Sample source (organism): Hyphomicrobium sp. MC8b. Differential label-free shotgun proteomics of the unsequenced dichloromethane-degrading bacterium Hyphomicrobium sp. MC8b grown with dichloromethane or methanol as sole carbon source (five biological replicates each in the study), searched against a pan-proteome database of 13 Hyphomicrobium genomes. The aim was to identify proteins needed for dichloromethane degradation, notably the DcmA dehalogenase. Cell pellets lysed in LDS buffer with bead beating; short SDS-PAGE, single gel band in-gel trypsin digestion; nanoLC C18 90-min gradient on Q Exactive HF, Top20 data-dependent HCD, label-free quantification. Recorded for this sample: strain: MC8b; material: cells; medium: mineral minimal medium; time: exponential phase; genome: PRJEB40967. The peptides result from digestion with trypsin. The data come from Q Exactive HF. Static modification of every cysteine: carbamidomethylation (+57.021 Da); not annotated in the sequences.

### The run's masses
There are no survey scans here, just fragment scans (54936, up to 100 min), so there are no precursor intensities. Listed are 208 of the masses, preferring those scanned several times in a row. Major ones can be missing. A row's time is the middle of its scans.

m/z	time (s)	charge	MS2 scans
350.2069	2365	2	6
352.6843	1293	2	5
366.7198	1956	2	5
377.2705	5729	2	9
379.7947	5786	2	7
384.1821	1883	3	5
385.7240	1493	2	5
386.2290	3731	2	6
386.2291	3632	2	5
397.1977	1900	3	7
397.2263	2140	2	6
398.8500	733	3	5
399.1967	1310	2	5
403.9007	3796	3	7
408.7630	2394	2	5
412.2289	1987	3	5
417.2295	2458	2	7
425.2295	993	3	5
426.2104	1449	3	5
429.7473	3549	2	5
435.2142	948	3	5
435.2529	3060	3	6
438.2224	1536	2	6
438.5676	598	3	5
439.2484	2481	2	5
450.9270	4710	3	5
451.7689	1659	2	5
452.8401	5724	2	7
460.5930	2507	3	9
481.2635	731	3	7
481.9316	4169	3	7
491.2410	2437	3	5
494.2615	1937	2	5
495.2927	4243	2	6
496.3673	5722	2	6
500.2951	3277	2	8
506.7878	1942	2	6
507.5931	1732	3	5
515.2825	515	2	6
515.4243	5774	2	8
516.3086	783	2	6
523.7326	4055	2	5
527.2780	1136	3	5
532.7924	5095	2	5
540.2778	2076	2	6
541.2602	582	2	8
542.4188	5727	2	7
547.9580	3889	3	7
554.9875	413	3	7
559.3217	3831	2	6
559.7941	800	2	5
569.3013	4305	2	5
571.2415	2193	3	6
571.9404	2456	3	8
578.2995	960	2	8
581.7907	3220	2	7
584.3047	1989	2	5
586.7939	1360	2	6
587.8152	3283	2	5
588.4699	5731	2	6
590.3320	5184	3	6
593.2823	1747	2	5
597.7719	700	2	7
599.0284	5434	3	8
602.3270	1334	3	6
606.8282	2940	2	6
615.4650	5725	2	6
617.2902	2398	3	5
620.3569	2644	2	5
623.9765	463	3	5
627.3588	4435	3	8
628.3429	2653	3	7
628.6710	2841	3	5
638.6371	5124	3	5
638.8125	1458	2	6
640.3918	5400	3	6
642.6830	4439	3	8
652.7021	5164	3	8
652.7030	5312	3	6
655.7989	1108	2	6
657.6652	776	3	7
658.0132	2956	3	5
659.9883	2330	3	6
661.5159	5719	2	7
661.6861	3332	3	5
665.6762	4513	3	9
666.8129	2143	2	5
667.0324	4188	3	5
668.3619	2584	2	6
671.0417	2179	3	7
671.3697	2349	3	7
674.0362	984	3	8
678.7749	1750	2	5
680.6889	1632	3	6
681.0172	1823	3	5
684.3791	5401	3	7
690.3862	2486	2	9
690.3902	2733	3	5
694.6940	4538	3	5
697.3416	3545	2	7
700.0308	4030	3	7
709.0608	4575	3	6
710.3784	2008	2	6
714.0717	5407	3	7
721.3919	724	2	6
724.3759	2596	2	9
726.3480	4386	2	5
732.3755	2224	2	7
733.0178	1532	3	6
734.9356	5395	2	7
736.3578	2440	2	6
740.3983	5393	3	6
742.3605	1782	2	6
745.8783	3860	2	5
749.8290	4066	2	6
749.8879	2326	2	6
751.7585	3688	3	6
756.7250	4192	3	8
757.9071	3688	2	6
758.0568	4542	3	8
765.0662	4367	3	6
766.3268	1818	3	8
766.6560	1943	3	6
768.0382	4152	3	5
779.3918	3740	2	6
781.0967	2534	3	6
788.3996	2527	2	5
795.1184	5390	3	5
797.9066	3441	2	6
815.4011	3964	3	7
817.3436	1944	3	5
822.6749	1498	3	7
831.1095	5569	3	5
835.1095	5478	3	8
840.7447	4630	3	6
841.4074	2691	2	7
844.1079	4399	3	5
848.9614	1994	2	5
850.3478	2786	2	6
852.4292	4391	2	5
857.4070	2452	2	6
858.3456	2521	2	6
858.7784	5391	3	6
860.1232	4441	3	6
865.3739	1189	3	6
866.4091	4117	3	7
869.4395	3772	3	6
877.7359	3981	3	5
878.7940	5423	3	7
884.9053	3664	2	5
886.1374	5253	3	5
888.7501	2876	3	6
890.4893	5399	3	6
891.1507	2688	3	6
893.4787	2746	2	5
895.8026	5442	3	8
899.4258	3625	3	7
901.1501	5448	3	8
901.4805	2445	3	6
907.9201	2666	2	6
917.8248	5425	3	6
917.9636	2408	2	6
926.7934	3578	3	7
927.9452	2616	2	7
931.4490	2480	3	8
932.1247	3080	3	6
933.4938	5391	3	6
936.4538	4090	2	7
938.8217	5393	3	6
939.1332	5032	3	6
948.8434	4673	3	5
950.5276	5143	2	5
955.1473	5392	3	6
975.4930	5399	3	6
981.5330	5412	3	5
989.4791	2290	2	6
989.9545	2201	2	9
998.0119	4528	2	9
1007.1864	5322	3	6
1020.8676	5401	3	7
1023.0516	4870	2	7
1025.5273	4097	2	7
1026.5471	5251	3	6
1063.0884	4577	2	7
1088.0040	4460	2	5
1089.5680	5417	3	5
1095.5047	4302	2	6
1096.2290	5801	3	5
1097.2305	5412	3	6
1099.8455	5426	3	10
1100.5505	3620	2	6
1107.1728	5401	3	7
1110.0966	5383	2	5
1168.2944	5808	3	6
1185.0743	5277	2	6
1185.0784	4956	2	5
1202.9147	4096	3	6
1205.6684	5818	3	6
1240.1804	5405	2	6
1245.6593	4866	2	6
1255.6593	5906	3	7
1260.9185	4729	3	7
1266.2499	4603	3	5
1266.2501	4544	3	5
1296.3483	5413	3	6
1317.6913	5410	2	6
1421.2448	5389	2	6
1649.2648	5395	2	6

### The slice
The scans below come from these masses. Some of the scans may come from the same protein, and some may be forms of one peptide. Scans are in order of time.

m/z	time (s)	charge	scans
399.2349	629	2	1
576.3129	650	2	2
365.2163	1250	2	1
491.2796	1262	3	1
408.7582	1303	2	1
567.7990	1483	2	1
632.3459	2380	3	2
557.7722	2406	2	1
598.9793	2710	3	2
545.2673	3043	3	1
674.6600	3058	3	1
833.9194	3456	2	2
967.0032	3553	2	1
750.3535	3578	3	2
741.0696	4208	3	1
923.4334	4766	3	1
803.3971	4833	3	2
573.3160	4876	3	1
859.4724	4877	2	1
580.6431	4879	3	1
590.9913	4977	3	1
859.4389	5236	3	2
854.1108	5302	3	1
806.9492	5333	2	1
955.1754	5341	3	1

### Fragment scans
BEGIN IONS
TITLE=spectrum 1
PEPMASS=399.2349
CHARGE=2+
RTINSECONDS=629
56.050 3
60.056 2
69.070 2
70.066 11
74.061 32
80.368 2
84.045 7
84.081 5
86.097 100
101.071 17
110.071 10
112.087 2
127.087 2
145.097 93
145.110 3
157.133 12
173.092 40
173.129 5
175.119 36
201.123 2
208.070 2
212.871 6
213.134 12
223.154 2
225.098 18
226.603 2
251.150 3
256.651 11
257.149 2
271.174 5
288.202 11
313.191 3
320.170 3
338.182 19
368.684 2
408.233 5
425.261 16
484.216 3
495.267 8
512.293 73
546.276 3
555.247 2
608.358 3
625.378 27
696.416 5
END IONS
Sequence: TAISHIR - highly likely, 95%
Protein: Elongation factor 4 (lepA, A0A1I7MU48, Hyphomicrobium facile)
Interpreted peaks:
- 74.061: a1
- 86.097: imm(L/I)
- 110.071: imm(H)
- 112.087: imm(R-NH3)
- 145.097: a2
- 173.092: b2
- 173.129: internal IS-CO
- 175.119: y1
- 201.123: internal IS
- 223.154: internal HI-CO
- 225.098: internal SH
- 251.150: internal HI
- 256.651: y4++
- 271.174: y2-NH3
- 288.202: y2
- 313.191: y5++
- 320.170: internal ISH-H2O
- 338.182: internal ISH
- 408.233: y3-NH3
- 425.261: y3
- 495.267: y4-NH3
- 512.293: y4
- 608.358: y5-NH3
- 625.378: y5
- 696.416: y6

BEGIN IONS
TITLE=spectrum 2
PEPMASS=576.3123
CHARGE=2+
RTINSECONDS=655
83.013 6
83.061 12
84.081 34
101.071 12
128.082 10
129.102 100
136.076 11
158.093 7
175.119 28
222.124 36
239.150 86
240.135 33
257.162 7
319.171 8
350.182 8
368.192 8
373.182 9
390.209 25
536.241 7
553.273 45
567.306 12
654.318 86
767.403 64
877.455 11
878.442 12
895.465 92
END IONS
Sequence: QKQLTYAGSR - almost certain, 99%
Protein: Elongation factor 4 (lepA, A0A1I7MU48, Hyphomicrobium facile)
Interpreted peaks:
- 84.081: imm(K-NH3)
- 101.071: a1
- 136.076: imm(Y)
- 158.093: y1-NH3
- 175.119: y1
- 239.150: b2-H2O
- 240.135: b2-NH3
- 257.162: b2
- 319.171: y3
- 368.192: b3-NH3
- 373.182: y4-NH3
- 390.209: y4
- 536.241: y5-NH3
- 553.273: y5
- 567.306: precursor-H2O++
- 654.318: y6
- 767.403: y7
- 877.455: y8-H2O
- 878.442: y8-NH3
- 895.465: y8

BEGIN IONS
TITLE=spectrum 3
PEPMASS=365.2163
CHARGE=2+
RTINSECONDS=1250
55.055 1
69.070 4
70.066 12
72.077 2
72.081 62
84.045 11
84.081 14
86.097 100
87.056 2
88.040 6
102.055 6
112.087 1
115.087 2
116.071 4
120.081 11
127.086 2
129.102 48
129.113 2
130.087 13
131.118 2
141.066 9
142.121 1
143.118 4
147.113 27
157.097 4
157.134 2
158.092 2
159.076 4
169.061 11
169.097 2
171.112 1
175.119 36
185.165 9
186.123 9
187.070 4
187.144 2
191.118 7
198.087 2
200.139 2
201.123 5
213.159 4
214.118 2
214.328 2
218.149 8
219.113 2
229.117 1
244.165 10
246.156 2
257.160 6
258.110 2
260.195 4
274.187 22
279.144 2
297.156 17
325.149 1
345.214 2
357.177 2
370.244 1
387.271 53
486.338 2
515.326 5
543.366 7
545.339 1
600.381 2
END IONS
Sequence: EGGVLVR - almost certain, 99%
Interpreted peaks:
- 72.081: imm(V)
- 84.045: imm(E-H2O)
- 86.097: imm(L/I)
- 102.055: a1
- 112.087: imm(R-NH3)
- 129.102: internal GV-CO
- 129.113: imm(R)
- 157.097: internal GV
- 158.092: y1-NH3
- 159.076: a2
- 169.061: b2-H2O
- 175.119: y1
- 185.165: internal VL-CO
- 187.070: b2
- 213.159: internal VL
- 214.118: internal GGV
- 257.160: y2-NH3
- 274.187: y2
- 325.149: b4-H2O
- 370.244: y3-NH3
- 387.271: y3
- 486.338: y4
- 543.366: y5
- 600.381: y6

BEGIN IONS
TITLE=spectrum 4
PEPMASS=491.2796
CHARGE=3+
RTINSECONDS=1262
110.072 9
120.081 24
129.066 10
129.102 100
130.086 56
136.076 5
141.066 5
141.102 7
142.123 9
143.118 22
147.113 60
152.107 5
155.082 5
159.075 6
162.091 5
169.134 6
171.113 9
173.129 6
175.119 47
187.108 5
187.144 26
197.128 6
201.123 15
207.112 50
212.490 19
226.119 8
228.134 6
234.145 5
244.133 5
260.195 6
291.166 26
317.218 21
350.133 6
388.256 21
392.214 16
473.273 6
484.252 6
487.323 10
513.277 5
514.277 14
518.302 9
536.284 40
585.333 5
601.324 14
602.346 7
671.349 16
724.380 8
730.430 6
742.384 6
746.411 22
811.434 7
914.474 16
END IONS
Sequence: AGTQRIDKDVAGLK - almost certain, 99%
Protein: Inner membrane protein (SAMN04488557_3498, A0A1I7NTX4, Hyphomicrobium facile)
Interpreted peaks:
- 129.066: b2
- 129.102: y1-H2O
- 130.086: y1-NH3
- 147.113: y1
- 228.134: internal VAG
- 260.195: y2
- 317.218: y3
- 388.256: y4
- 484.252: b9-H2O++
- 487.323: y5
- 513.277: internal QRID
- 514.277: b5
- 602.346: y6
- 724.380: b7-H2O
- 742.384: b7

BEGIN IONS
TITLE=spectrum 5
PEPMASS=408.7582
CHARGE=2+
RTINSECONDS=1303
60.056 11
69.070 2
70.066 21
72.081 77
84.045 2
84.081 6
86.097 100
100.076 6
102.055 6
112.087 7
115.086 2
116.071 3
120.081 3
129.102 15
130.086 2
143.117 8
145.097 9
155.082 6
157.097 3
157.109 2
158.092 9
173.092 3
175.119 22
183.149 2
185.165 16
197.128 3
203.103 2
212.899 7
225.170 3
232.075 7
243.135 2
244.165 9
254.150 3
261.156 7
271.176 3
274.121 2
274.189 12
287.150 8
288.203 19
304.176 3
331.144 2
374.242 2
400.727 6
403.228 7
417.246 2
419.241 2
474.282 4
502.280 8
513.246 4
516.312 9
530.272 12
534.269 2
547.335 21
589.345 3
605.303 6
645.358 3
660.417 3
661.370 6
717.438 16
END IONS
Sequence: VGIFRPK - almost certain, 98%
Protein: Elongation factor 4 (lepA, A0A1I7MU48, Hyphomicrobium facile)
Interpreted peaks:
- 70.066: imm(P)
- 72.081: imm(V)
- 84.081: imm(K-NH3)
- 86.097: imm(L/I)
- 112.087: imm(R-NH3)
- 120.081: imm(F)
- 129.102: a2
- 130.086: y1-NH3
- 157.097: b2
- 244.165: y2
- 304.176: internal FR
- 417.246: b4
- 474.282: internal GIFR
- 547.335: y4
- 660.417: y5
- 717.438: y6

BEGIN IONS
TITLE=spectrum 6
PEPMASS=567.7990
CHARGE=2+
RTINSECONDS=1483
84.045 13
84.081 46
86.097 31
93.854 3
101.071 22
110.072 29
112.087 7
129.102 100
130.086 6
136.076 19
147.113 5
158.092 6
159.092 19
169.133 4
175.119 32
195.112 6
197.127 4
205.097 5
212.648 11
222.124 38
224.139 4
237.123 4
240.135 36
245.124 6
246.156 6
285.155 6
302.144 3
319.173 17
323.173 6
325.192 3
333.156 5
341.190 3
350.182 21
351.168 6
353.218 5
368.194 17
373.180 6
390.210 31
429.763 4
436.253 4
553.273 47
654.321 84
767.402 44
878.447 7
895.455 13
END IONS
Relative to scan 2, this peptide measures about 17.03 Da lighter. Recurring here: scan 2's y1, y3, y4, y5, y6 and y7. Shifted by that mass: that scan's b2 to 240.135.
Sequence: (-17.03)-QKQLTYAGSR - almost certain, 99%
Protein: Elongation factor 4 (lepA, A0A1I7MU48, Hyphomicrobium facile)
Interpreted peaks:
- 84.045: a1
- 84.081: imm(K-NH3)
- 86.097: imm(L/I)
- 101.071: imm(Q)
- 112.087: imm(R-NH3)
- 136.076: imm(Y)
- 158.092: y1-NH3
- 175.119: y1
- 222.124: b2-H2O
- 240.135: b2
- 245.124: y2-NH3
- 302.144: y3-NH3
- 319.173: y3
- 350.182: b3-H2O
- 351.168: b3-NH3
- 368.194: b3
- 373.180: y4-NH3
- 390.210: y4
- 553.273: y5
- 654.321: y6
- 767.402: y7

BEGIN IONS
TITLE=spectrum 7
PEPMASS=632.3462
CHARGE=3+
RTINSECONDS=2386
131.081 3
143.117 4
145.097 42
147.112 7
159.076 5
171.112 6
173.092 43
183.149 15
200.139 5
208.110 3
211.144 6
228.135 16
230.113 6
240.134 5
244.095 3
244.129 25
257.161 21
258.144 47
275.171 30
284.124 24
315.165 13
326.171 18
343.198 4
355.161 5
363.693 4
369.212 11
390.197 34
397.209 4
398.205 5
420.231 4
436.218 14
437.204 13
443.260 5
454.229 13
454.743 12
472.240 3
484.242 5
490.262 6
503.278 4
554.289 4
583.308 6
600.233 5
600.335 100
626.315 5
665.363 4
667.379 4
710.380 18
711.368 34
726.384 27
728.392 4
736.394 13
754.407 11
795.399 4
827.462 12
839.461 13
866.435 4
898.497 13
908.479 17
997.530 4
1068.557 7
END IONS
Sequence: unknown

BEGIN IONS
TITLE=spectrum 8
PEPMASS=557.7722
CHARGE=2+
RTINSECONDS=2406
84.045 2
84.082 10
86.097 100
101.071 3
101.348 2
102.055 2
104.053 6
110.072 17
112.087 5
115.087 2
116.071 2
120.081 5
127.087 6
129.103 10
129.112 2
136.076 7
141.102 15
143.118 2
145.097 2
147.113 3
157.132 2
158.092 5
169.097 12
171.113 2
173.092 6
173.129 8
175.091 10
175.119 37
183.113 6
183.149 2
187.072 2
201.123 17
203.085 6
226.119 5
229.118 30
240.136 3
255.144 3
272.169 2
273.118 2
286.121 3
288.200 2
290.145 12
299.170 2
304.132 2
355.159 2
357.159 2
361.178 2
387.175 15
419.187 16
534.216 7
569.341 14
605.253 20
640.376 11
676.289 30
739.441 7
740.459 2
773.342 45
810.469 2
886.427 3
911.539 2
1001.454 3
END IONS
Sequence: IDLPAADEDR - almost certain, 99%
Protein: Elongation factor 4 (lepA, A0A1I7MU48, Hyphomicrobium facile)
Interpreted peaks:
- 84.045: imm(E-H2O)
- 86.097: imm(L/I)
- 102.055: imm(E)
- 112.087: imm(R-NH3)
- 129.112: imm(R)
- 141.102: internal PA-CO
- 158.092: y1-NH3
- 169.097: internal PA
- 175.119: y1
- 187.072: internal AD
- 201.123: a2
- 229.118: b2
- 240.136: internal PAA
- 273.118: y2-NH3
- 290.145: y2
- 355.159: internal PAAD
- 387.175: y7++
- 419.187: y3
- 534.216: y4
- 605.253: y5
- 676.289: y6
- 773.342: y7
- 886.427: y8
- 1001.454: y9

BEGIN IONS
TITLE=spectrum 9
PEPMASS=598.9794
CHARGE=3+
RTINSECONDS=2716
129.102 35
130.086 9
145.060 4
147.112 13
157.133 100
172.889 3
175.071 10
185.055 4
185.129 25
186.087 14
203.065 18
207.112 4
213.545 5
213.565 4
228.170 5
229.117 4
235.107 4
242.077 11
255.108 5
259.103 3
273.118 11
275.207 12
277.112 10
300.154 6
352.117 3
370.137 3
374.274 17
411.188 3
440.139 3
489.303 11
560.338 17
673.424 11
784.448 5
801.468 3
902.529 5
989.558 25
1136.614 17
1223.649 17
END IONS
Sequence: ALDSGQN(+0.98)FASQLADVKK as its M+2 isotope - about even, 40% or ALDSGQNFASQLADVKK as its M+3 isotope - less likely, 35% or ALDSGQ(+0.98)NFASQLADVKK as its M+2 isotope - less likely, 10%
A deamidated peptide is hard to tell from a heavier isotope of the unmodified one.
Protein: Inner membrane protein (SAMN04488557_3498, A0A1I7NTX4, Hyphomicrobium facile)
Interpreted peaks (top candidate):
- 129.102: y1-H2O
- 130.086: y1-NH3
- 145.060: internal SG
- 147.112: y1
- 157.133: a2
- 175.071: internal DS-CO
- 185.055: internal DS-H2O
- 185.129: b2
- 186.087: internal GQ
- 203.065: internal DS
- 228.170: internal VK
- 229.117: internal LD
- 255.108: internal SGQ-H2O
- 273.118: internal SGQ
- 275.207: y2
- 300.154: b3
- 374.274: y3
- 489.303: y4
- 560.338: y5
- 673.424: y6
- 784.448: y7-NH3
- 801.468: y7

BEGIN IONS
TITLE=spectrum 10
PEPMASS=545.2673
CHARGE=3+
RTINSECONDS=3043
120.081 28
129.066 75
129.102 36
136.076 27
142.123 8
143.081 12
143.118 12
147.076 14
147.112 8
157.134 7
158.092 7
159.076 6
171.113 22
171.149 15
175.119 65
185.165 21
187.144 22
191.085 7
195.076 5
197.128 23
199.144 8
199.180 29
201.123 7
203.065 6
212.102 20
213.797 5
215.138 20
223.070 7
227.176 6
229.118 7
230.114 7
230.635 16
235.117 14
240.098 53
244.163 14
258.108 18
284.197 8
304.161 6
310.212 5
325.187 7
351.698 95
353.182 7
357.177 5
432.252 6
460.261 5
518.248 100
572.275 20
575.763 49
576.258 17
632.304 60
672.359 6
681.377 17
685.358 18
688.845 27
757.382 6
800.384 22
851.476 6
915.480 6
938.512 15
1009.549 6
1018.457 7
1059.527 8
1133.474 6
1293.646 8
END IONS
Sequence: EQILDSMDIERER - almost certain, 99%
Protein: Elongation factor 4 (lepA, A0A1I7MU48, Hyphomicrobium facile)
Interpreted peaks:
- 158.092: y1-NH3
- 175.119: y1
- 199.180: internal IL-CO
- 201.123: internal LD-CO
- 203.065: internal DS
- 227.176: internal IL
- 229.118: internal LD
- 230.114: a2
- 230.635: y3++
- 240.098: b2-H2O
- 258.108: b2
- 304.161: y2
- 351.698: y5++
- 353.182: b3-H2O
- 460.261: y3
- 518.248: y8++
- 572.275: y4-NH3
- 575.763: y9++
- 632.304: y10++
- 685.358: y5-NH3
- 688.845: y11++
- 800.384: y6-NH3
- 1018.457: y8-NH3

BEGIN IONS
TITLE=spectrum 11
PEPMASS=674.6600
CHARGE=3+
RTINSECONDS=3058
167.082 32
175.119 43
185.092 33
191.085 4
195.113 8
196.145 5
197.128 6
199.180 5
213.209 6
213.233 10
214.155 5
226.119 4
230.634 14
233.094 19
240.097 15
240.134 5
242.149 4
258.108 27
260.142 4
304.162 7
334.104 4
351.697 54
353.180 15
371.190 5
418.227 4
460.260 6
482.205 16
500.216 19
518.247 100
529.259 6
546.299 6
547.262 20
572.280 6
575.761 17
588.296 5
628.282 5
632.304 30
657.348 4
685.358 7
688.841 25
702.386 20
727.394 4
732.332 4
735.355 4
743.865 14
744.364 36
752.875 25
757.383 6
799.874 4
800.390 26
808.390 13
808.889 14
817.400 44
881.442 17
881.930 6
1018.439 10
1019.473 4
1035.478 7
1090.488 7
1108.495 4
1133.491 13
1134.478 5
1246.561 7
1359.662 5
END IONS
Against scan 10, this peptide measures about 388.18 Da heavier. Recurring here: that scan's y2, y3, y3++, y5++, y8++, y9++, y10++ and y11++.
Sequence: EMKEQILDSMDIERER - almost certain, 99%
Protein: Elongation factor 4 (lepA, A0A1I7MU48, Hyphomicrobium facile)
Interpreted peaks:
- 175.119: y1
- 214.155: internal QI-CO
- 230.634: y3++
- 233.094: a2
- 240.097: internal EQ-H2O
- 242.149: internal QI
- 258.108: internal EQ
- 260.142: internal MK
- 304.162: y2
- 334.104: internal DSM
- 351.697: y5++
- 371.190: b6-H2O++
- 460.260: y3
- 500.216: b4-H2O
- 518.247: y8++
- 572.280: y4-NH3
- 575.761: y9++
- 628.282: b5-H2O
- 632.304: y10++
- 685.358: y5-NH3
- 688.841: y11++
- 702.386: y5
- 743.865: y12-H2O++
- 744.364: y12-NH3++
- 752.875: y12++
- 800.390: y6-NH3
- 808.390: y13-H2O++
- 808.889: y13-NH3++
- 817.400: y13++
- 881.442: y14++
- 1035.478: y8
- 1133.491: y9-NH3
- 1246.561: y10-NH3
- 1359.662: y11-NH3

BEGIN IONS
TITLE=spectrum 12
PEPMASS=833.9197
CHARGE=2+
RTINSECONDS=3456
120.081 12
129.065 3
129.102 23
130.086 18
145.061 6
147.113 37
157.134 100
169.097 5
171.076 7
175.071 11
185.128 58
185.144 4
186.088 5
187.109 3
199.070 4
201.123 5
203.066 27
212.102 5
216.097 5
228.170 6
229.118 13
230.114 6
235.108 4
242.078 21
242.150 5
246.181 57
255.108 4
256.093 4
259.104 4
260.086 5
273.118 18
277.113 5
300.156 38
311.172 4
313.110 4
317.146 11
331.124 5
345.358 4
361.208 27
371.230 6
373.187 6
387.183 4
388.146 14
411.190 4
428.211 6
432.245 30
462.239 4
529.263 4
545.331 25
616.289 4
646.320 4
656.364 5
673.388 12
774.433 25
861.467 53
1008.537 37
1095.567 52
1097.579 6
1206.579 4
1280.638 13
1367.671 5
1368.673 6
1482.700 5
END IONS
Sequence: ALDSGQNFASQLADVK as its M+3 isotope - more likely than not, 70% or ALDSGQN(+0.98)FASQLADVK as its M+2 isotope - less likely, 20%
A deamidated peptide is hard to tell from a heavier isotope of the unmodified one.
Protein: Inner membrane protein (SAMN04488557_3498, A0A1I7NTX4, Hyphomicrobium facile)
Interpreted peaks (top candidate):
- 120.081: imm(F)
- 129.102: y1-H2O
- 130.086: y1-NH3
- 145.061: internal SG
- 147.113: y1
- 157.134: a2
- 175.071: internal DS-CO
- 185.128: b2
- 186.088: internal GQ
- 201.123: internal LD-CO
- 203.066: internal DS
- 216.097: internal SQ
- 228.170: y2-H2O
- 229.118: internal LD
- 242.078: internal DSG-H2O
- 242.150: internal QL
- 246.181: y2
- 255.108: internal SGQ-H2O
- 260.086: internal DSG
- 273.118: internal SGQ
- 300.156: b3
- 361.208: y3
- 387.183: b4
- 388.146: internal DSGQ
- 428.211: internal QLAD
- 432.245: y4
- 545.331: y5
- 656.364: y6-NH3
- 673.388: y6

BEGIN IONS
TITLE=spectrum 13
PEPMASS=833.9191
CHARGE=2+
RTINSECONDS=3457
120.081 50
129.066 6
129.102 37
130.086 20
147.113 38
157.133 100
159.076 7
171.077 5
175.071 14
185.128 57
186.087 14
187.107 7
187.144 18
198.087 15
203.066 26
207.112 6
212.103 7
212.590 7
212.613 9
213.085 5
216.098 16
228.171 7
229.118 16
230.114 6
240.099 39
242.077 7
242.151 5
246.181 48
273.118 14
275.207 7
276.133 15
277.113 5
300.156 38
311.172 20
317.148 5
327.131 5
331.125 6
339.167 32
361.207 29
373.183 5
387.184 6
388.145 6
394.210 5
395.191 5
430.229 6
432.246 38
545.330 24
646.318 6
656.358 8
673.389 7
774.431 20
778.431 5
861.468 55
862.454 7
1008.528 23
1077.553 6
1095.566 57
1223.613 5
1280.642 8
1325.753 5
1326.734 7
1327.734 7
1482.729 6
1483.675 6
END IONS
Sequence: ALDSGQNFASQLADVK as its M+3 isotope - about even, 60% or ALDSGQN(+0.98)FASQLADVK as its M+2 isotope - less likely, 30% or ALDSGQ(+0.98)NFASQLADVK as its M+2 isotope - less likely, 5%
A deamidated peptide is hard to tell from a heavier isotope of the unmodified one.
Protein: Inner membrane protein (SAMN04488557_3498, A0A1I7NTX4, Hyphomicrobium facile)
Interpreted peaks (top candidate):
- 120.081: imm(F)
- 129.102: y1-H2O
- 130.086: y1-NH3
- 147.113: y1
- 157.133: a2
- 159.076: internal AS
- 175.071: internal DS-CO
- 185.128: b2
- 186.087: internal GQ
- 198.087: internal SQ-H2O
- 203.066: internal DS
- 216.098: internal SQ
- 228.171: y2-H2O
- 229.118: internal LD
- 242.151: internal QL
- 246.181: y2
- 273.118: internal SGQ
- 300.156: b3
- 361.207: y3
- 387.184: b4
- 388.145: internal DSGQ
- 432.246: y4
- 545.330: y5
- 656.358: y6-NH3
- 673.389: y6

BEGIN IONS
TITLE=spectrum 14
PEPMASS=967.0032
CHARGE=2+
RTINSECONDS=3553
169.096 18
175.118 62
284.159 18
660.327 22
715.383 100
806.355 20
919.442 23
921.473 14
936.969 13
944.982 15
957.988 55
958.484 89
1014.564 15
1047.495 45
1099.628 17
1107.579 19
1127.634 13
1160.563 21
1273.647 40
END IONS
Sequence: STLSDRLIQLCGNVSNR - highly likely, 90%
Protein: Elongation factor 4 (lepA, A0A1I7MU48, Hyphomicrobium facile)
Interpreted peaks:
- 175.118: y1
- 284.159: b3-H2O
- 660.327: b6
- 715.383: y12++
- 806.355: y7
- 919.442: y8
- 957.988: precursor-H2O++
- 958.484: precursor-NH3++
- 1014.564: b9
- 1047.495: y9
- 1127.634: b10
- 1160.563: y10
- 1273.647: y11

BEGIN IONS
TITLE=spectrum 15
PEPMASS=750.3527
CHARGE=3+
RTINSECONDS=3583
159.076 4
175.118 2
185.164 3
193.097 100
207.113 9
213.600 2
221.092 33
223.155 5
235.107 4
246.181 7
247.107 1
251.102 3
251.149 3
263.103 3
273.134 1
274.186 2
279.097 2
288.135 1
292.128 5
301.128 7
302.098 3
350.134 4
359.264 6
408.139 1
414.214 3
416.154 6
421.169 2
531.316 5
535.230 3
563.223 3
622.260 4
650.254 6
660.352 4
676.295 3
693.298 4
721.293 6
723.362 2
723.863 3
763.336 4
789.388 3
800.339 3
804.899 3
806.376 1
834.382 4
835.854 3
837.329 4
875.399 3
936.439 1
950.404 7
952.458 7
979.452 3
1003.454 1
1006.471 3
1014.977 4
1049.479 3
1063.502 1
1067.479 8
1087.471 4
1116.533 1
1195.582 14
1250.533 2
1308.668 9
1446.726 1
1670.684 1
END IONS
Sequence: GYASFDYHIKDYEEGDLVK - almost certain, 99%
Protein: Elongation factor 4 (lepA, A0A1I7MU48, Hyphomicrobium facile) (or a close relative)
Interpreted peaks:
- 159.076: internal AS
- 193.097: a2
- 207.113: internal YA-CO
- 221.092: b2
- 223.155: internal HI-CO
- 235.107: internal YA
- 246.181: y2
- 251.102: internal DY-CO
- 251.149: internal HI
- 263.103: internal FD
- 273.134: internal YH-CO
- 279.097: internal DY
- 292.128: b3
- 301.128: internal YH
- 302.098: internal EGD
- 350.134: internal SFD
- 359.264: y3
- 408.139: internal DYE
- 414.214: internal YHI
- 416.154: internal DYH
- 421.169: internal ASFD
- 531.316: y5
- 563.223: internal FDYH
- 660.352: y6
- 723.362: y12++
- 723.863: y12++ isotope
- 789.388: y7
- 804.899: y13++
- 952.458: y8
- 979.452: y16++
- 1006.471: y17-NH3++
- 1014.977: y17++
- 1049.479: y9-H2O
- 1067.479: y9
- 1195.582: y10
- 1308.668: y11

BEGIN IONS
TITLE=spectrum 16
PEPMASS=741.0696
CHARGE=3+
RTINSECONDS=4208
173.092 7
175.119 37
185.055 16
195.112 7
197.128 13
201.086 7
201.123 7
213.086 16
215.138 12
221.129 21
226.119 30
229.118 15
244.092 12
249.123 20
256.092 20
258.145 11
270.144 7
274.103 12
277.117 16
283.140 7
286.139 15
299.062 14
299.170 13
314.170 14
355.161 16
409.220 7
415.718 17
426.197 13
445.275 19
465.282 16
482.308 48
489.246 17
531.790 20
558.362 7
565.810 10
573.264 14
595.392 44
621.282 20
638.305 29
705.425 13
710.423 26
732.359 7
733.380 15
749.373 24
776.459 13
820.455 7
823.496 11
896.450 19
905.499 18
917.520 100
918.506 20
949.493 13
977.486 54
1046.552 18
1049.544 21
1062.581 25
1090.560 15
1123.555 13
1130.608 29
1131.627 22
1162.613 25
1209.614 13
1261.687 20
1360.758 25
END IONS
Sequence: MREFGKVEIPQEAFINALK as its M+1 isotope - almost certain, 99%
Protein: Elongation factor 4 (lepA, A0A1I7MU48, Hyphomicrobium facile)
Interpreted peaks:
- 299.170: internal INA
- 355.161: internal PQE
- 415.718: b7-H2O++
- 426.197: internal PQEA
- 445.275: y4
- 489.246: b8++
- 558.362: y5
- 565.810: y10++
- 573.264: internal PQEAF
- 621.282: b5
- 705.425: y6
- 732.359: b6-NH3
- 749.373: b6
- 776.459: y7
- 820.455: y15-NH3++
- 905.499: y8
- 949.493: a8
- 977.486: b8
- 1090.560: b9
- 1130.608: y10

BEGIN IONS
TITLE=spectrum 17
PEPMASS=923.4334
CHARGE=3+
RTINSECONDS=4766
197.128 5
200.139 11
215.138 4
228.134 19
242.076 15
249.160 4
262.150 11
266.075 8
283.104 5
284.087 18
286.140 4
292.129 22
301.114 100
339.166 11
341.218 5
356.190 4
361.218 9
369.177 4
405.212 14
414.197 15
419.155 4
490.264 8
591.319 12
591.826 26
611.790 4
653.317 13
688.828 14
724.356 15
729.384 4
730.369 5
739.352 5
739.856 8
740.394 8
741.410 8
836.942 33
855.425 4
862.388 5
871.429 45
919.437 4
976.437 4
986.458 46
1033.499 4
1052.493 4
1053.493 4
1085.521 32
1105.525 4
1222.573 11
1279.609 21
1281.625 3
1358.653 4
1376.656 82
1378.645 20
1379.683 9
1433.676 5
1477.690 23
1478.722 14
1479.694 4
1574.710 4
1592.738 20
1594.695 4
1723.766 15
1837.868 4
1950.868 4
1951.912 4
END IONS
Sequence: NGELYQLNLMDTPGHVDFAYEVSR - highly likely, 90%
Protein: Elongation factor 4 (lepA, A0A1I7MU48, Hyphomicrobium facile)
Interpreted peaks:
- 200.139: internal LN-CO
- 228.134: internal LN
- 262.150: y2
- 283.104: b3-H2O
- 284.087: b3-NH3
- 292.129: internal YQ
- 301.114: b3
- 341.218: internal LNL
- 356.190: internal QLN
- 361.218: y3
- 405.212: internal LYQ
- 414.197: b4
- 490.264: y4
- 611.790: y10++
- 653.317: y5
- 688.828: y12++
- 724.356: y6
- 739.352: y13++
- 739.856: y13++ isotope
- 862.388: y15++
- 871.429: y7
- 986.458: y8
- 1085.521: y9
- 1222.573: y10
- 1279.609: y11
- 1358.653: y12-H2O
- 1376.656: y12
- 1477.690: y13
- 1574.710: y14-H2O
- 1592.738: y14
- 1723.766: y15
- 1950.868: y17

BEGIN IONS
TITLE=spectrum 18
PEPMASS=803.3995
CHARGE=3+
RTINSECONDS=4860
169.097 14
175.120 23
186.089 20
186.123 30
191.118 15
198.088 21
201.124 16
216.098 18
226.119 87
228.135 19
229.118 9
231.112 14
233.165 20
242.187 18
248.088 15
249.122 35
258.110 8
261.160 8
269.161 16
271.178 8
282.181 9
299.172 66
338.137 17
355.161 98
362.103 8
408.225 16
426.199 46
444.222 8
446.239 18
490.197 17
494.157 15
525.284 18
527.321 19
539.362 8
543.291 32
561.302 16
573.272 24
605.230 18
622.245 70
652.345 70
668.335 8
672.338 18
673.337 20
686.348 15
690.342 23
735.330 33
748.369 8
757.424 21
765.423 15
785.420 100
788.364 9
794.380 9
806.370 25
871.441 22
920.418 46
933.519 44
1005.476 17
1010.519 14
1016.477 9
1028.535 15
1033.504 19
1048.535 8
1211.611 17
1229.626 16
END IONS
Sequence: EFGKVEIPQEAFINALKMDDN - almost certain, 99%
Protein: Elongation factor 4 (lepA, A0A1I7MU48, Hyphomicrobium facile)
Interpreted peaks:
- 248.088: y2
- 249.122: a2
- 299.172: internal INA
- 355.161: internal PQE
- 362.103: internal MDD
- 426.199: internal PQEA
- 444.222: b4-H2O
- 446.239: internal AFIN
- 490.197: internal KMDD
- 494.157: y4
- 543.291: b5-H2O
- 561.302: b5
- 605.230: y5-NH3
- 622.245: y5
- 672.338: b6-H2O
- 686.348: internal PQEAFI
- 690.342: b6
- 735.330: y6
- 785.420: b7-H2O
- 788.364: y7-H2O
- 794.380: y14-H2O++
- 806.370: y7
- 920.418: y8
- 1010.519: b9-H2O
- 1016.477: y9-NH3
- 1028.535: b9
- 1033.504: y9
- 1211.611: b11-NH3

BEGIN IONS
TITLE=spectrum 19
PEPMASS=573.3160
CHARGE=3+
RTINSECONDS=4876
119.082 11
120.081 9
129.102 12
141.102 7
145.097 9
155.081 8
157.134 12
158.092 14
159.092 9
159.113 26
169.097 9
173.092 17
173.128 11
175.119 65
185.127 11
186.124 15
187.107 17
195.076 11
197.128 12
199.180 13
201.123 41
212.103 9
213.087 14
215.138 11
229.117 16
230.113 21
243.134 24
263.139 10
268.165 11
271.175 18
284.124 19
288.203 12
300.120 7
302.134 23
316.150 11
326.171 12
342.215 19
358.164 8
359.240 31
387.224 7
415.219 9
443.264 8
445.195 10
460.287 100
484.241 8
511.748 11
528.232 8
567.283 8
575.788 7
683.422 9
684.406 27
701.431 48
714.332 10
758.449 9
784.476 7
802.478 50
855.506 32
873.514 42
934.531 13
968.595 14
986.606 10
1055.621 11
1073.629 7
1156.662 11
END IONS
Sequence: VSDLETSLATQLTALR - almost certain, 99%
Protein: Inner membrane protein (SAMN04488557_3498, A0A1I7NTX4, Hyphomicrobium facile)
Interpreted peaks:
- 145.097: internal AT-CO
- 155.081: internal AT-H2O
- 157.134: internal LA-CO
- 158.092: y1-NH3
- 159.113: a2
- 169.097: b2-H2O
- 173.092: internal AT
- 173.128: internal SL-CO
- 175.119: y1
- 185.127: internal LA
- 187.107: b2
- 197.128: internal LT-H2O
- 201.123: internal SL
- 212.103: internal TQ-H2O
- 215.138: internal LT
- 229.117: internal DL
- 230.113: internal TQ
- 243.134: internal LE
- 271.175: y2-NH3
- 284.124: b3-H2O
- 288.203: y2
- 302.134: b3
- 316.150: internal SDL
- 342.215: y3-NH3
- 358.164: internal DLE
- 359.240: y3
- 387.224: a4
- 415.219: b4
- 443.264: y4-NH3
- 445.195: internal SDLE
- 460.287: y4
- 683.422: y6-H2O
- 684.406: y6-NH3
- 701.431: y6
- 714.332: b7-H2O
- 802.478: y7
- 855.506: y8-H2O
- 873.514: y8
- 968.595: y9-H2O
- 986.606: y9
- 1055.621: y10-H2O
- 1073.629: y10
- 1156.662: y11-H2O

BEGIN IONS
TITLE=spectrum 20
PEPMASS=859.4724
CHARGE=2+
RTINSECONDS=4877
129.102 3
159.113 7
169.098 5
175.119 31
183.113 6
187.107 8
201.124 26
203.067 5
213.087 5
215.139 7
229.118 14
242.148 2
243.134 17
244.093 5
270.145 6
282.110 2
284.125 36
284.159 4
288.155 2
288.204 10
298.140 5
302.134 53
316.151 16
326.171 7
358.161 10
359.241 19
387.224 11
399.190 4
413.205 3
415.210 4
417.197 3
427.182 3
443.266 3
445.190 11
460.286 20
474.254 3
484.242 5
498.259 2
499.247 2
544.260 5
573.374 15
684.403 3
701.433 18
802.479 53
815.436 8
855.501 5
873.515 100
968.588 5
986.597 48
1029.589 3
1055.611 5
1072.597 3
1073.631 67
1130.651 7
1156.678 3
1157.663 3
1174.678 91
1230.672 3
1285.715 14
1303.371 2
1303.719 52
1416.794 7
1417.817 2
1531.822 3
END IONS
The same neutral mass as scan 19, in a different charge state and at about the same time. Recurring here: that scan's y2, y3, y4, y6, y7, y8, y9 and y10.
Sequence: VSDLETSLATQLTALR - almost certain, 99%
Protein: Inner membrane protein (SAMN04488557_3498, A0A1I7NTX4, Hyphomicrobium facile)
Interpreted peaks:
- 159.113: a2
- 169.098: b2-H2O
- 175.119: y1
- 183.113: internal SL-H2O
- 187.107: b2
- 201.124: internal SL
- 203.067: internal SD
- 215.139: internal LT
- 229.118: internal DL
- 242.148: internal QL
- 243.134: internal LE
- 284.125: b3-H2O
- 288.204: y2
- 298.140: internal SDL-H2O
- 302.134: b3
- 316.151: internal SDL
- 358.161: internal DLE
- 359.241: y3
- 443.266: y4-NH3
- 445.190: internal SDLE
- 460.286: y4
- 544.260: b5
- 573.374: y5
- 684.403: y6-NH3
- 701.433: y6
- 802.479: y7
- 855.501: y8-H2O
- 873.515: y8
- 968.588: y9-H2O
- 986.597: y9
- 1055.611: y10-H2O
- 1073.631: y10
- 1156.678: y11-H2O
- 1157.663: y11-NH3
- 1174.678: y11
- 1285.715: y12-H2O
- 1303.719: y12
- 1416.794: y13
- 1531.822: y14

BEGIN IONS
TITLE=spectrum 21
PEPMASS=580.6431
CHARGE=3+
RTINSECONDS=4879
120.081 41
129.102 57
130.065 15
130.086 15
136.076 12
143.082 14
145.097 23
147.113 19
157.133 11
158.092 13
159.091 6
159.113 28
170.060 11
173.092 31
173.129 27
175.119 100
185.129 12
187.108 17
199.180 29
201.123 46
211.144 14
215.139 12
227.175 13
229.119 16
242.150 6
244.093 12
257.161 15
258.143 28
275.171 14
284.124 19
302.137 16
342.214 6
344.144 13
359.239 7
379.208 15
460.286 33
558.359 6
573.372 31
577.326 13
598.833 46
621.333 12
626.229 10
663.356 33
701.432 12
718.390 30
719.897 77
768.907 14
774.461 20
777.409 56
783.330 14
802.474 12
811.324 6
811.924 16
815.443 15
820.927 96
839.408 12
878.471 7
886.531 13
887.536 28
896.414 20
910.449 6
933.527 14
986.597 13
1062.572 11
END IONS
Against scan 20, the neutral mass is about 21.98 Da heavier. The peaks in common include scan 20's b3, y1, y3, y4, y5, y6, y7 and y9.
Sequence: VSDLETSLATQLTALR + a sodium ion in place of a proton (+21.982 Da) (site open) - highly likely, 90%
Protein: Inner membrane protein (SAMN04488557_3498, A0A1I7NTX4, Hyphomicrobium facile)
Interpreted peaks:
- 145.097: internal AT-CO
- 157.133: internal LA-CO
- 158.092: y1-NH3
- 159.113: a2
- 173.092: internal AT
- 173.129: internal SL-CO
- 175.119: y1
- 185.129: internal LA
- 187.108: b2
- 201.123: internal SL
- 215.139: internal LT
- 229.119: internal DL
- 242.150: internal QL
- 284.124: b3-H2O
- 302.137: b3
- 342.214: y3-NH3
- 359.239: y3
- 460.286: y4
- 573.372: y5
- 663.356: y12++
- 701.432: y6
- 719.897: y13++
- 768.907: y14-NH3++
- 777.409: y14++
- 802.474: y7
- 811.924: y15-H2O++
- 820.927: y15++
- 986.597: y9

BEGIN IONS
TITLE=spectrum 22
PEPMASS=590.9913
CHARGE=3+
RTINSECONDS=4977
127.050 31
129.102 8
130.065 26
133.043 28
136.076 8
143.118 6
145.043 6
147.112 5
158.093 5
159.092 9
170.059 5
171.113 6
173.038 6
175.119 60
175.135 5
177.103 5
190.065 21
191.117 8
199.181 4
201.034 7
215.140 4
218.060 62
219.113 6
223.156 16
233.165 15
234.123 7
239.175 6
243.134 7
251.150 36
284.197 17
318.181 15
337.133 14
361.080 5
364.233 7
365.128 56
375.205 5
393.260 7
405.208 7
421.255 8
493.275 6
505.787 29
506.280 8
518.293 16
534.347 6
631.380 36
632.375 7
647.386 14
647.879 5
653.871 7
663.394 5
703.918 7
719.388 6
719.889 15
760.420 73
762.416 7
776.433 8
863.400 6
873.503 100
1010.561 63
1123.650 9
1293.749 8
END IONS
Sequence: CGFLGLLHLEIITER - almost certain, 99%
Protein: Elongation factor 4 (lepA, A0A1I7MU48, Hyphomicrobium facile)
Interpreted peaks:
- 133.043: a1
- 143.118: internal LG-CO
- 158.093: y1-NH3
- 171.113: internal LG
- 175.119: y1
- 190.065: a2
- 215.140: internal IT
- 218.060: b2
- 223.156: internal LH-CO
- 243.134: internal LE
- 251.150: internal LH
- 284.197: internal LGL
- 318.181: internal GFL
- 337.133: a3
- 364.233: internal LLH
- 365.128: b3
- 375.205: internal GFLG
- 405.208: y3
- 421.255: internal GLLH
- 493.275: internal LHLE
- 505.787: y8++
- 506.280: b9++
- 518.293: y4
- 631.380: y5
- 647.386: y11++
- 703.918: y12++
- 760.420: y6
- 873.503: y7
- 1010.561: y8
- 1123.650: y9
- 1293.749: y11

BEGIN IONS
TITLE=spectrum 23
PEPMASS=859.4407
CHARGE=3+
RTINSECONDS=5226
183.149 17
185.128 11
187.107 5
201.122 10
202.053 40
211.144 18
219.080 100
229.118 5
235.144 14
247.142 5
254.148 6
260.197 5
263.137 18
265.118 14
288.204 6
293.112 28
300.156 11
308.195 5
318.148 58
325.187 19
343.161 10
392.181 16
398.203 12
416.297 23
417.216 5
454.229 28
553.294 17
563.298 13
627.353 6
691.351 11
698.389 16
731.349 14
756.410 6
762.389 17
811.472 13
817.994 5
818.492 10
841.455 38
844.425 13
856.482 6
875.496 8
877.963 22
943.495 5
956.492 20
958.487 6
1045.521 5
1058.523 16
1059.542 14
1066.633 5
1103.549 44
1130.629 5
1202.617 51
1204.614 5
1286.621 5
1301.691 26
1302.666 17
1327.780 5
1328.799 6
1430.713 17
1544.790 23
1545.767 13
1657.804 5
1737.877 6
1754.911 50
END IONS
Sequence: AM(+15.99)VVYELPLNEVVFDFYDRLK - almost certain, 99%
Protein: Elongation factor 4 (lepA, A0A1I7MU48, Hyphomicrobium facile)
Interpreted peaks:
- 183.149: internal LP-CO
- 201.122: internal EV-CO
- 211.144: internal LP
- 219.080: b2
- 229.118: internal EV
- 235.144: internal VY-CO
- 247.142: internal VF
- 254.148: b3-CH4SO
- 260.197: y2
- 263.137: internal VY
- 265.118: internal YE-CO
- 293.112: internal YE
- 318.148: b3
- 325.187: internal PLN
- 343.161: internal NEV
- 392.181: internal VYE
- 416.297: y3
- 417.216: b4
- 454.229: internal PLNE
- 553.294: internal PLNEV
- 841.455: y6
- 877.963: y14++
- 1103.549: y8
- 1202.617: y9
- 1301.691: y10
- 1737.877: y14-NH3
- 1754.911: y14

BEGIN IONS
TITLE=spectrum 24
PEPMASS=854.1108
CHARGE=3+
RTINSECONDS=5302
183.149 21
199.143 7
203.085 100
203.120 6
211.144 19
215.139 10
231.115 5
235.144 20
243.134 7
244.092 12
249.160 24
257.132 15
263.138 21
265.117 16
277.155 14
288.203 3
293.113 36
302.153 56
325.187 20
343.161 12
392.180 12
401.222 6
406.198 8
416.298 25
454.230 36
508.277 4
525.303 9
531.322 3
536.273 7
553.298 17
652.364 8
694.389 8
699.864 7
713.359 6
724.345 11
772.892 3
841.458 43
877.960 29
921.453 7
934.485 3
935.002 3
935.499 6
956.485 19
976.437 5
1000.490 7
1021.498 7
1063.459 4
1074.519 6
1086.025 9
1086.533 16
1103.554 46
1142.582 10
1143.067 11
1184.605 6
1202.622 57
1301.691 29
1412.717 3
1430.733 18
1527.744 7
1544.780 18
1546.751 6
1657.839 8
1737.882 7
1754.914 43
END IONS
Compared with scan 23, this peptide measures about 15.99 Da lighter. The peaks in common include that scan's y3, y6, y8, y9, y10, y14 and y14++. Shifted by that mass: that scan's b2 to 203.085, b3 to 302.153, b4 to 401.222.
Sequence: AMVVYELPLNEVVFDFYDRLK - almost certain, 99%
Protein: Elongation factor 4 (lepA, A0A1I7MU48, Hyphomicrobium facile)
Interpreted peaks:
- 183.149: internal LP-CO
- 199.143: internal VV
- 203.085: b2
- 203.120: internal MV-CO
- 211.144: internal LP
- 215.139: internal EL-CO
- 231.115: internal MV
- 235.144: internal VY-CO
- 243.134: internal EL
- 244.092: internal NE
- 263.138: internal VY
- 265.117: internal YE-CO
- 293.113: internal YE
- 302.153: b3
- 325.187: internal PLN
- 343.161: internal NEV
- 392.180: internal VYE
- 401.222: b4
- 406.198: internal YEL
- 416.298: y3
- 454.230: internal PLNE
- 531.322: y4
- 553.298: internal PLNEV
- 652.364: internal PLNEVV
- 694.389: y5
- 772.892: y12++
- 841.458: y6
- 877.960: y14++
- 956.485: y7
- 1086.533: y8-NH3
- 1103.554: y8
- 1184.605: y9-H2O
- 1202.622: y9
- 1301.691: y10
- 1412.717: y11-H2O
- 1430.733: y11
- 1527.744: y12-NH3
- 1544.780: y12
- 1737.882: y14-NH3
- 1754.914: y14

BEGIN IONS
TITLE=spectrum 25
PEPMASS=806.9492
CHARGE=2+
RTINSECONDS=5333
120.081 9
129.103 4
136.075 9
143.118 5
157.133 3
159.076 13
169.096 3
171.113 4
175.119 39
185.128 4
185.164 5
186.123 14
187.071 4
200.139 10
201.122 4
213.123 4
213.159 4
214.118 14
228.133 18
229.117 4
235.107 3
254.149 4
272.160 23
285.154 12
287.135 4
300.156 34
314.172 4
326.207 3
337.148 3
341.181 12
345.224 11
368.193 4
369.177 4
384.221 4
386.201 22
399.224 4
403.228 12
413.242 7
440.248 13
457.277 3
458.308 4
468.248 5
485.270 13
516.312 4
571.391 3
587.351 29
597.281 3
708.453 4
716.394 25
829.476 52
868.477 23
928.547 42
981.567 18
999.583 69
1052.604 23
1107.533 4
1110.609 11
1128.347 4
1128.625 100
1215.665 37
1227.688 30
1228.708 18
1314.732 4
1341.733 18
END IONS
Sequence: TGLNVEAVLEAIVER - almost certain, 99%
Protein: a variant or close relative of Elongation factor 4 (lepA, A0A1I7MU48, Hyphomicrobium facile)
Interpreted peaks:
- 143.118: internal GL-CO
- 157.133: internal AI-CO
- 159.076: b2
- 171.113: internal GL
- 175.119: y1
- 185.128: internal AI
- 185.164: internal VL-CO
- 186.123: internal NV-CO
- 200.139: internal LN-CO
- 201.122: internal VE-CO
- 213.159: internal VL
- 214.118: internal NV
- 228.133: internal LN
- 229.117: internal VE
- 254.149: b3-H2O
- 272.160: b3
- 285.154: internal GLN
- 287.135: y2-NH3
- 300.156: internal VEA
- 314.172: internal LEA
- 368.193: b4-H2O
- 369.177: b4-NH3
- 384.221: internal GLNV
- 386.201: b4
- 399.224: internal VEAV
- 403.228: y3
- 457.277: a5
- 468.248: b5-NH3
- 485.270: b5
- 516.312: y4
- 587.351: y5
- 597.281: b6-NH3
- 716.394: y6
- 829.476: y7
- 928.547: y8
- 981.567: y9-H2O
- 999.583: y9
- 1110.609: y10-H2O
- 1128.625: y10
- 1227.688: y11
- 1341.733: y12

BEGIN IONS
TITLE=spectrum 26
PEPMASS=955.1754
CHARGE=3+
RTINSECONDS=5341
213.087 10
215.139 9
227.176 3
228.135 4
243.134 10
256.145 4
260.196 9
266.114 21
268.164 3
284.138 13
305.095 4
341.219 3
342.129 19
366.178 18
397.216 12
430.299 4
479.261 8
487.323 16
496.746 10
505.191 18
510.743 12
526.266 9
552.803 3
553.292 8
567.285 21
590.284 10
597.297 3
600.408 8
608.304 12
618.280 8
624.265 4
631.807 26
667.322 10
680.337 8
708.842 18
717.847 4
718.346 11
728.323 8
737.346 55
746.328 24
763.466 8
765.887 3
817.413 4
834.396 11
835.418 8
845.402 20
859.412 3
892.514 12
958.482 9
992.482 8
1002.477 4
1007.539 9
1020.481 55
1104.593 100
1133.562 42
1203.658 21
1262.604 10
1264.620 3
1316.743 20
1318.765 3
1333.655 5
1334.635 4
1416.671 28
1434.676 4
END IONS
Sequence: no reliable match

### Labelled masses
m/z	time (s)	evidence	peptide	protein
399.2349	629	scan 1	TAISHIR	lepA
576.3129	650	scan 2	QKQLTYAGSR	lepA
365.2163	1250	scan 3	EGGVLVR	-
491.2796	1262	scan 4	AGTQRIDKDVAGLK	Inner membrane protein (A0A1I7NTX4)
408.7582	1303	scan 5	VGIFRPK	lepA
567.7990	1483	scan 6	(-17.03)-QKQLTYAGSR	lepA
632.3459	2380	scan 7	unassigned	-
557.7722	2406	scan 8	IDLPAADEDR	lepA
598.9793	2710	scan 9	ALDSGQN(+0.98)FASQLADVKK as its M+2 isotope (uncertain)	Inner membrane protein (A0A1I7NTX4)
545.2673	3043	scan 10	EQILDSMDIERER	lepA
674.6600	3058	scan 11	EMKEQILDSMDIERER	lepA
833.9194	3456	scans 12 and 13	ALDSGQNFASQLADVK as its M+3 isotope (uncertain)	Inner membrane protein (A0A1I7NTX4)
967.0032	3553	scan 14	STLSDRLIQLCGNVSNR	lepA
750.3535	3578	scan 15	GYASFDYHIKDYEEGDLVK	lepA (or a close relative)
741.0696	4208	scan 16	MREFGKVEIPQEAFINALK as its M+1 isotope	lepA
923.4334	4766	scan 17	NGELYQLNLMDTPGHVDFAYEVSR	lepA
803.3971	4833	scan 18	EFGKVEIPQEAFINALKMDDN	lepA
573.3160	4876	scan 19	VSDLETSLATQLTALR	Inner membrane protein (A0A1I7NTX4)
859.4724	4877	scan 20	VSDLETSLATQLTALR	Inner membrane protein (A0A1I7NTX4)
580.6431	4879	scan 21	VSDLETSLATQLTALR plus a sodium ion in place of a proton (+21.982 Da), site not determined	Inner membrane protein (A0A1I7NTX4)
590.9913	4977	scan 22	CGFLGLLHLEIITER	lepA
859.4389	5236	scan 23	AM(+15.99)VVYELPLNEVVFDFYDRLK	lepA
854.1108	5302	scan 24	AMVVYELPLNEVVFDFYDRLK	lepA
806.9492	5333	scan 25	TGLNVEAVLEAIVER	a variant or close relative of lepA
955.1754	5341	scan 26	unassigned	-

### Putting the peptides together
- Scans 1, 2, 5, 6, 8, 10, 11, 14, 15, 16, 17, 18, 22, 23, 24 and 25: 14 peptides of Elongation factor 4 (lepA, A0A1I7MU48, Hyphomicrobium facile) or of its close relatives.
- Scans 4, 9, 12, 13, 19, 20 and 21: 4 peptides of Inner membrane protein (SAMN04488557_3498, A0A1I7NTX4, Hyphomicrobium facile). These scans cover residues 264-279, 302-315 and 413-429 of its 576 residues.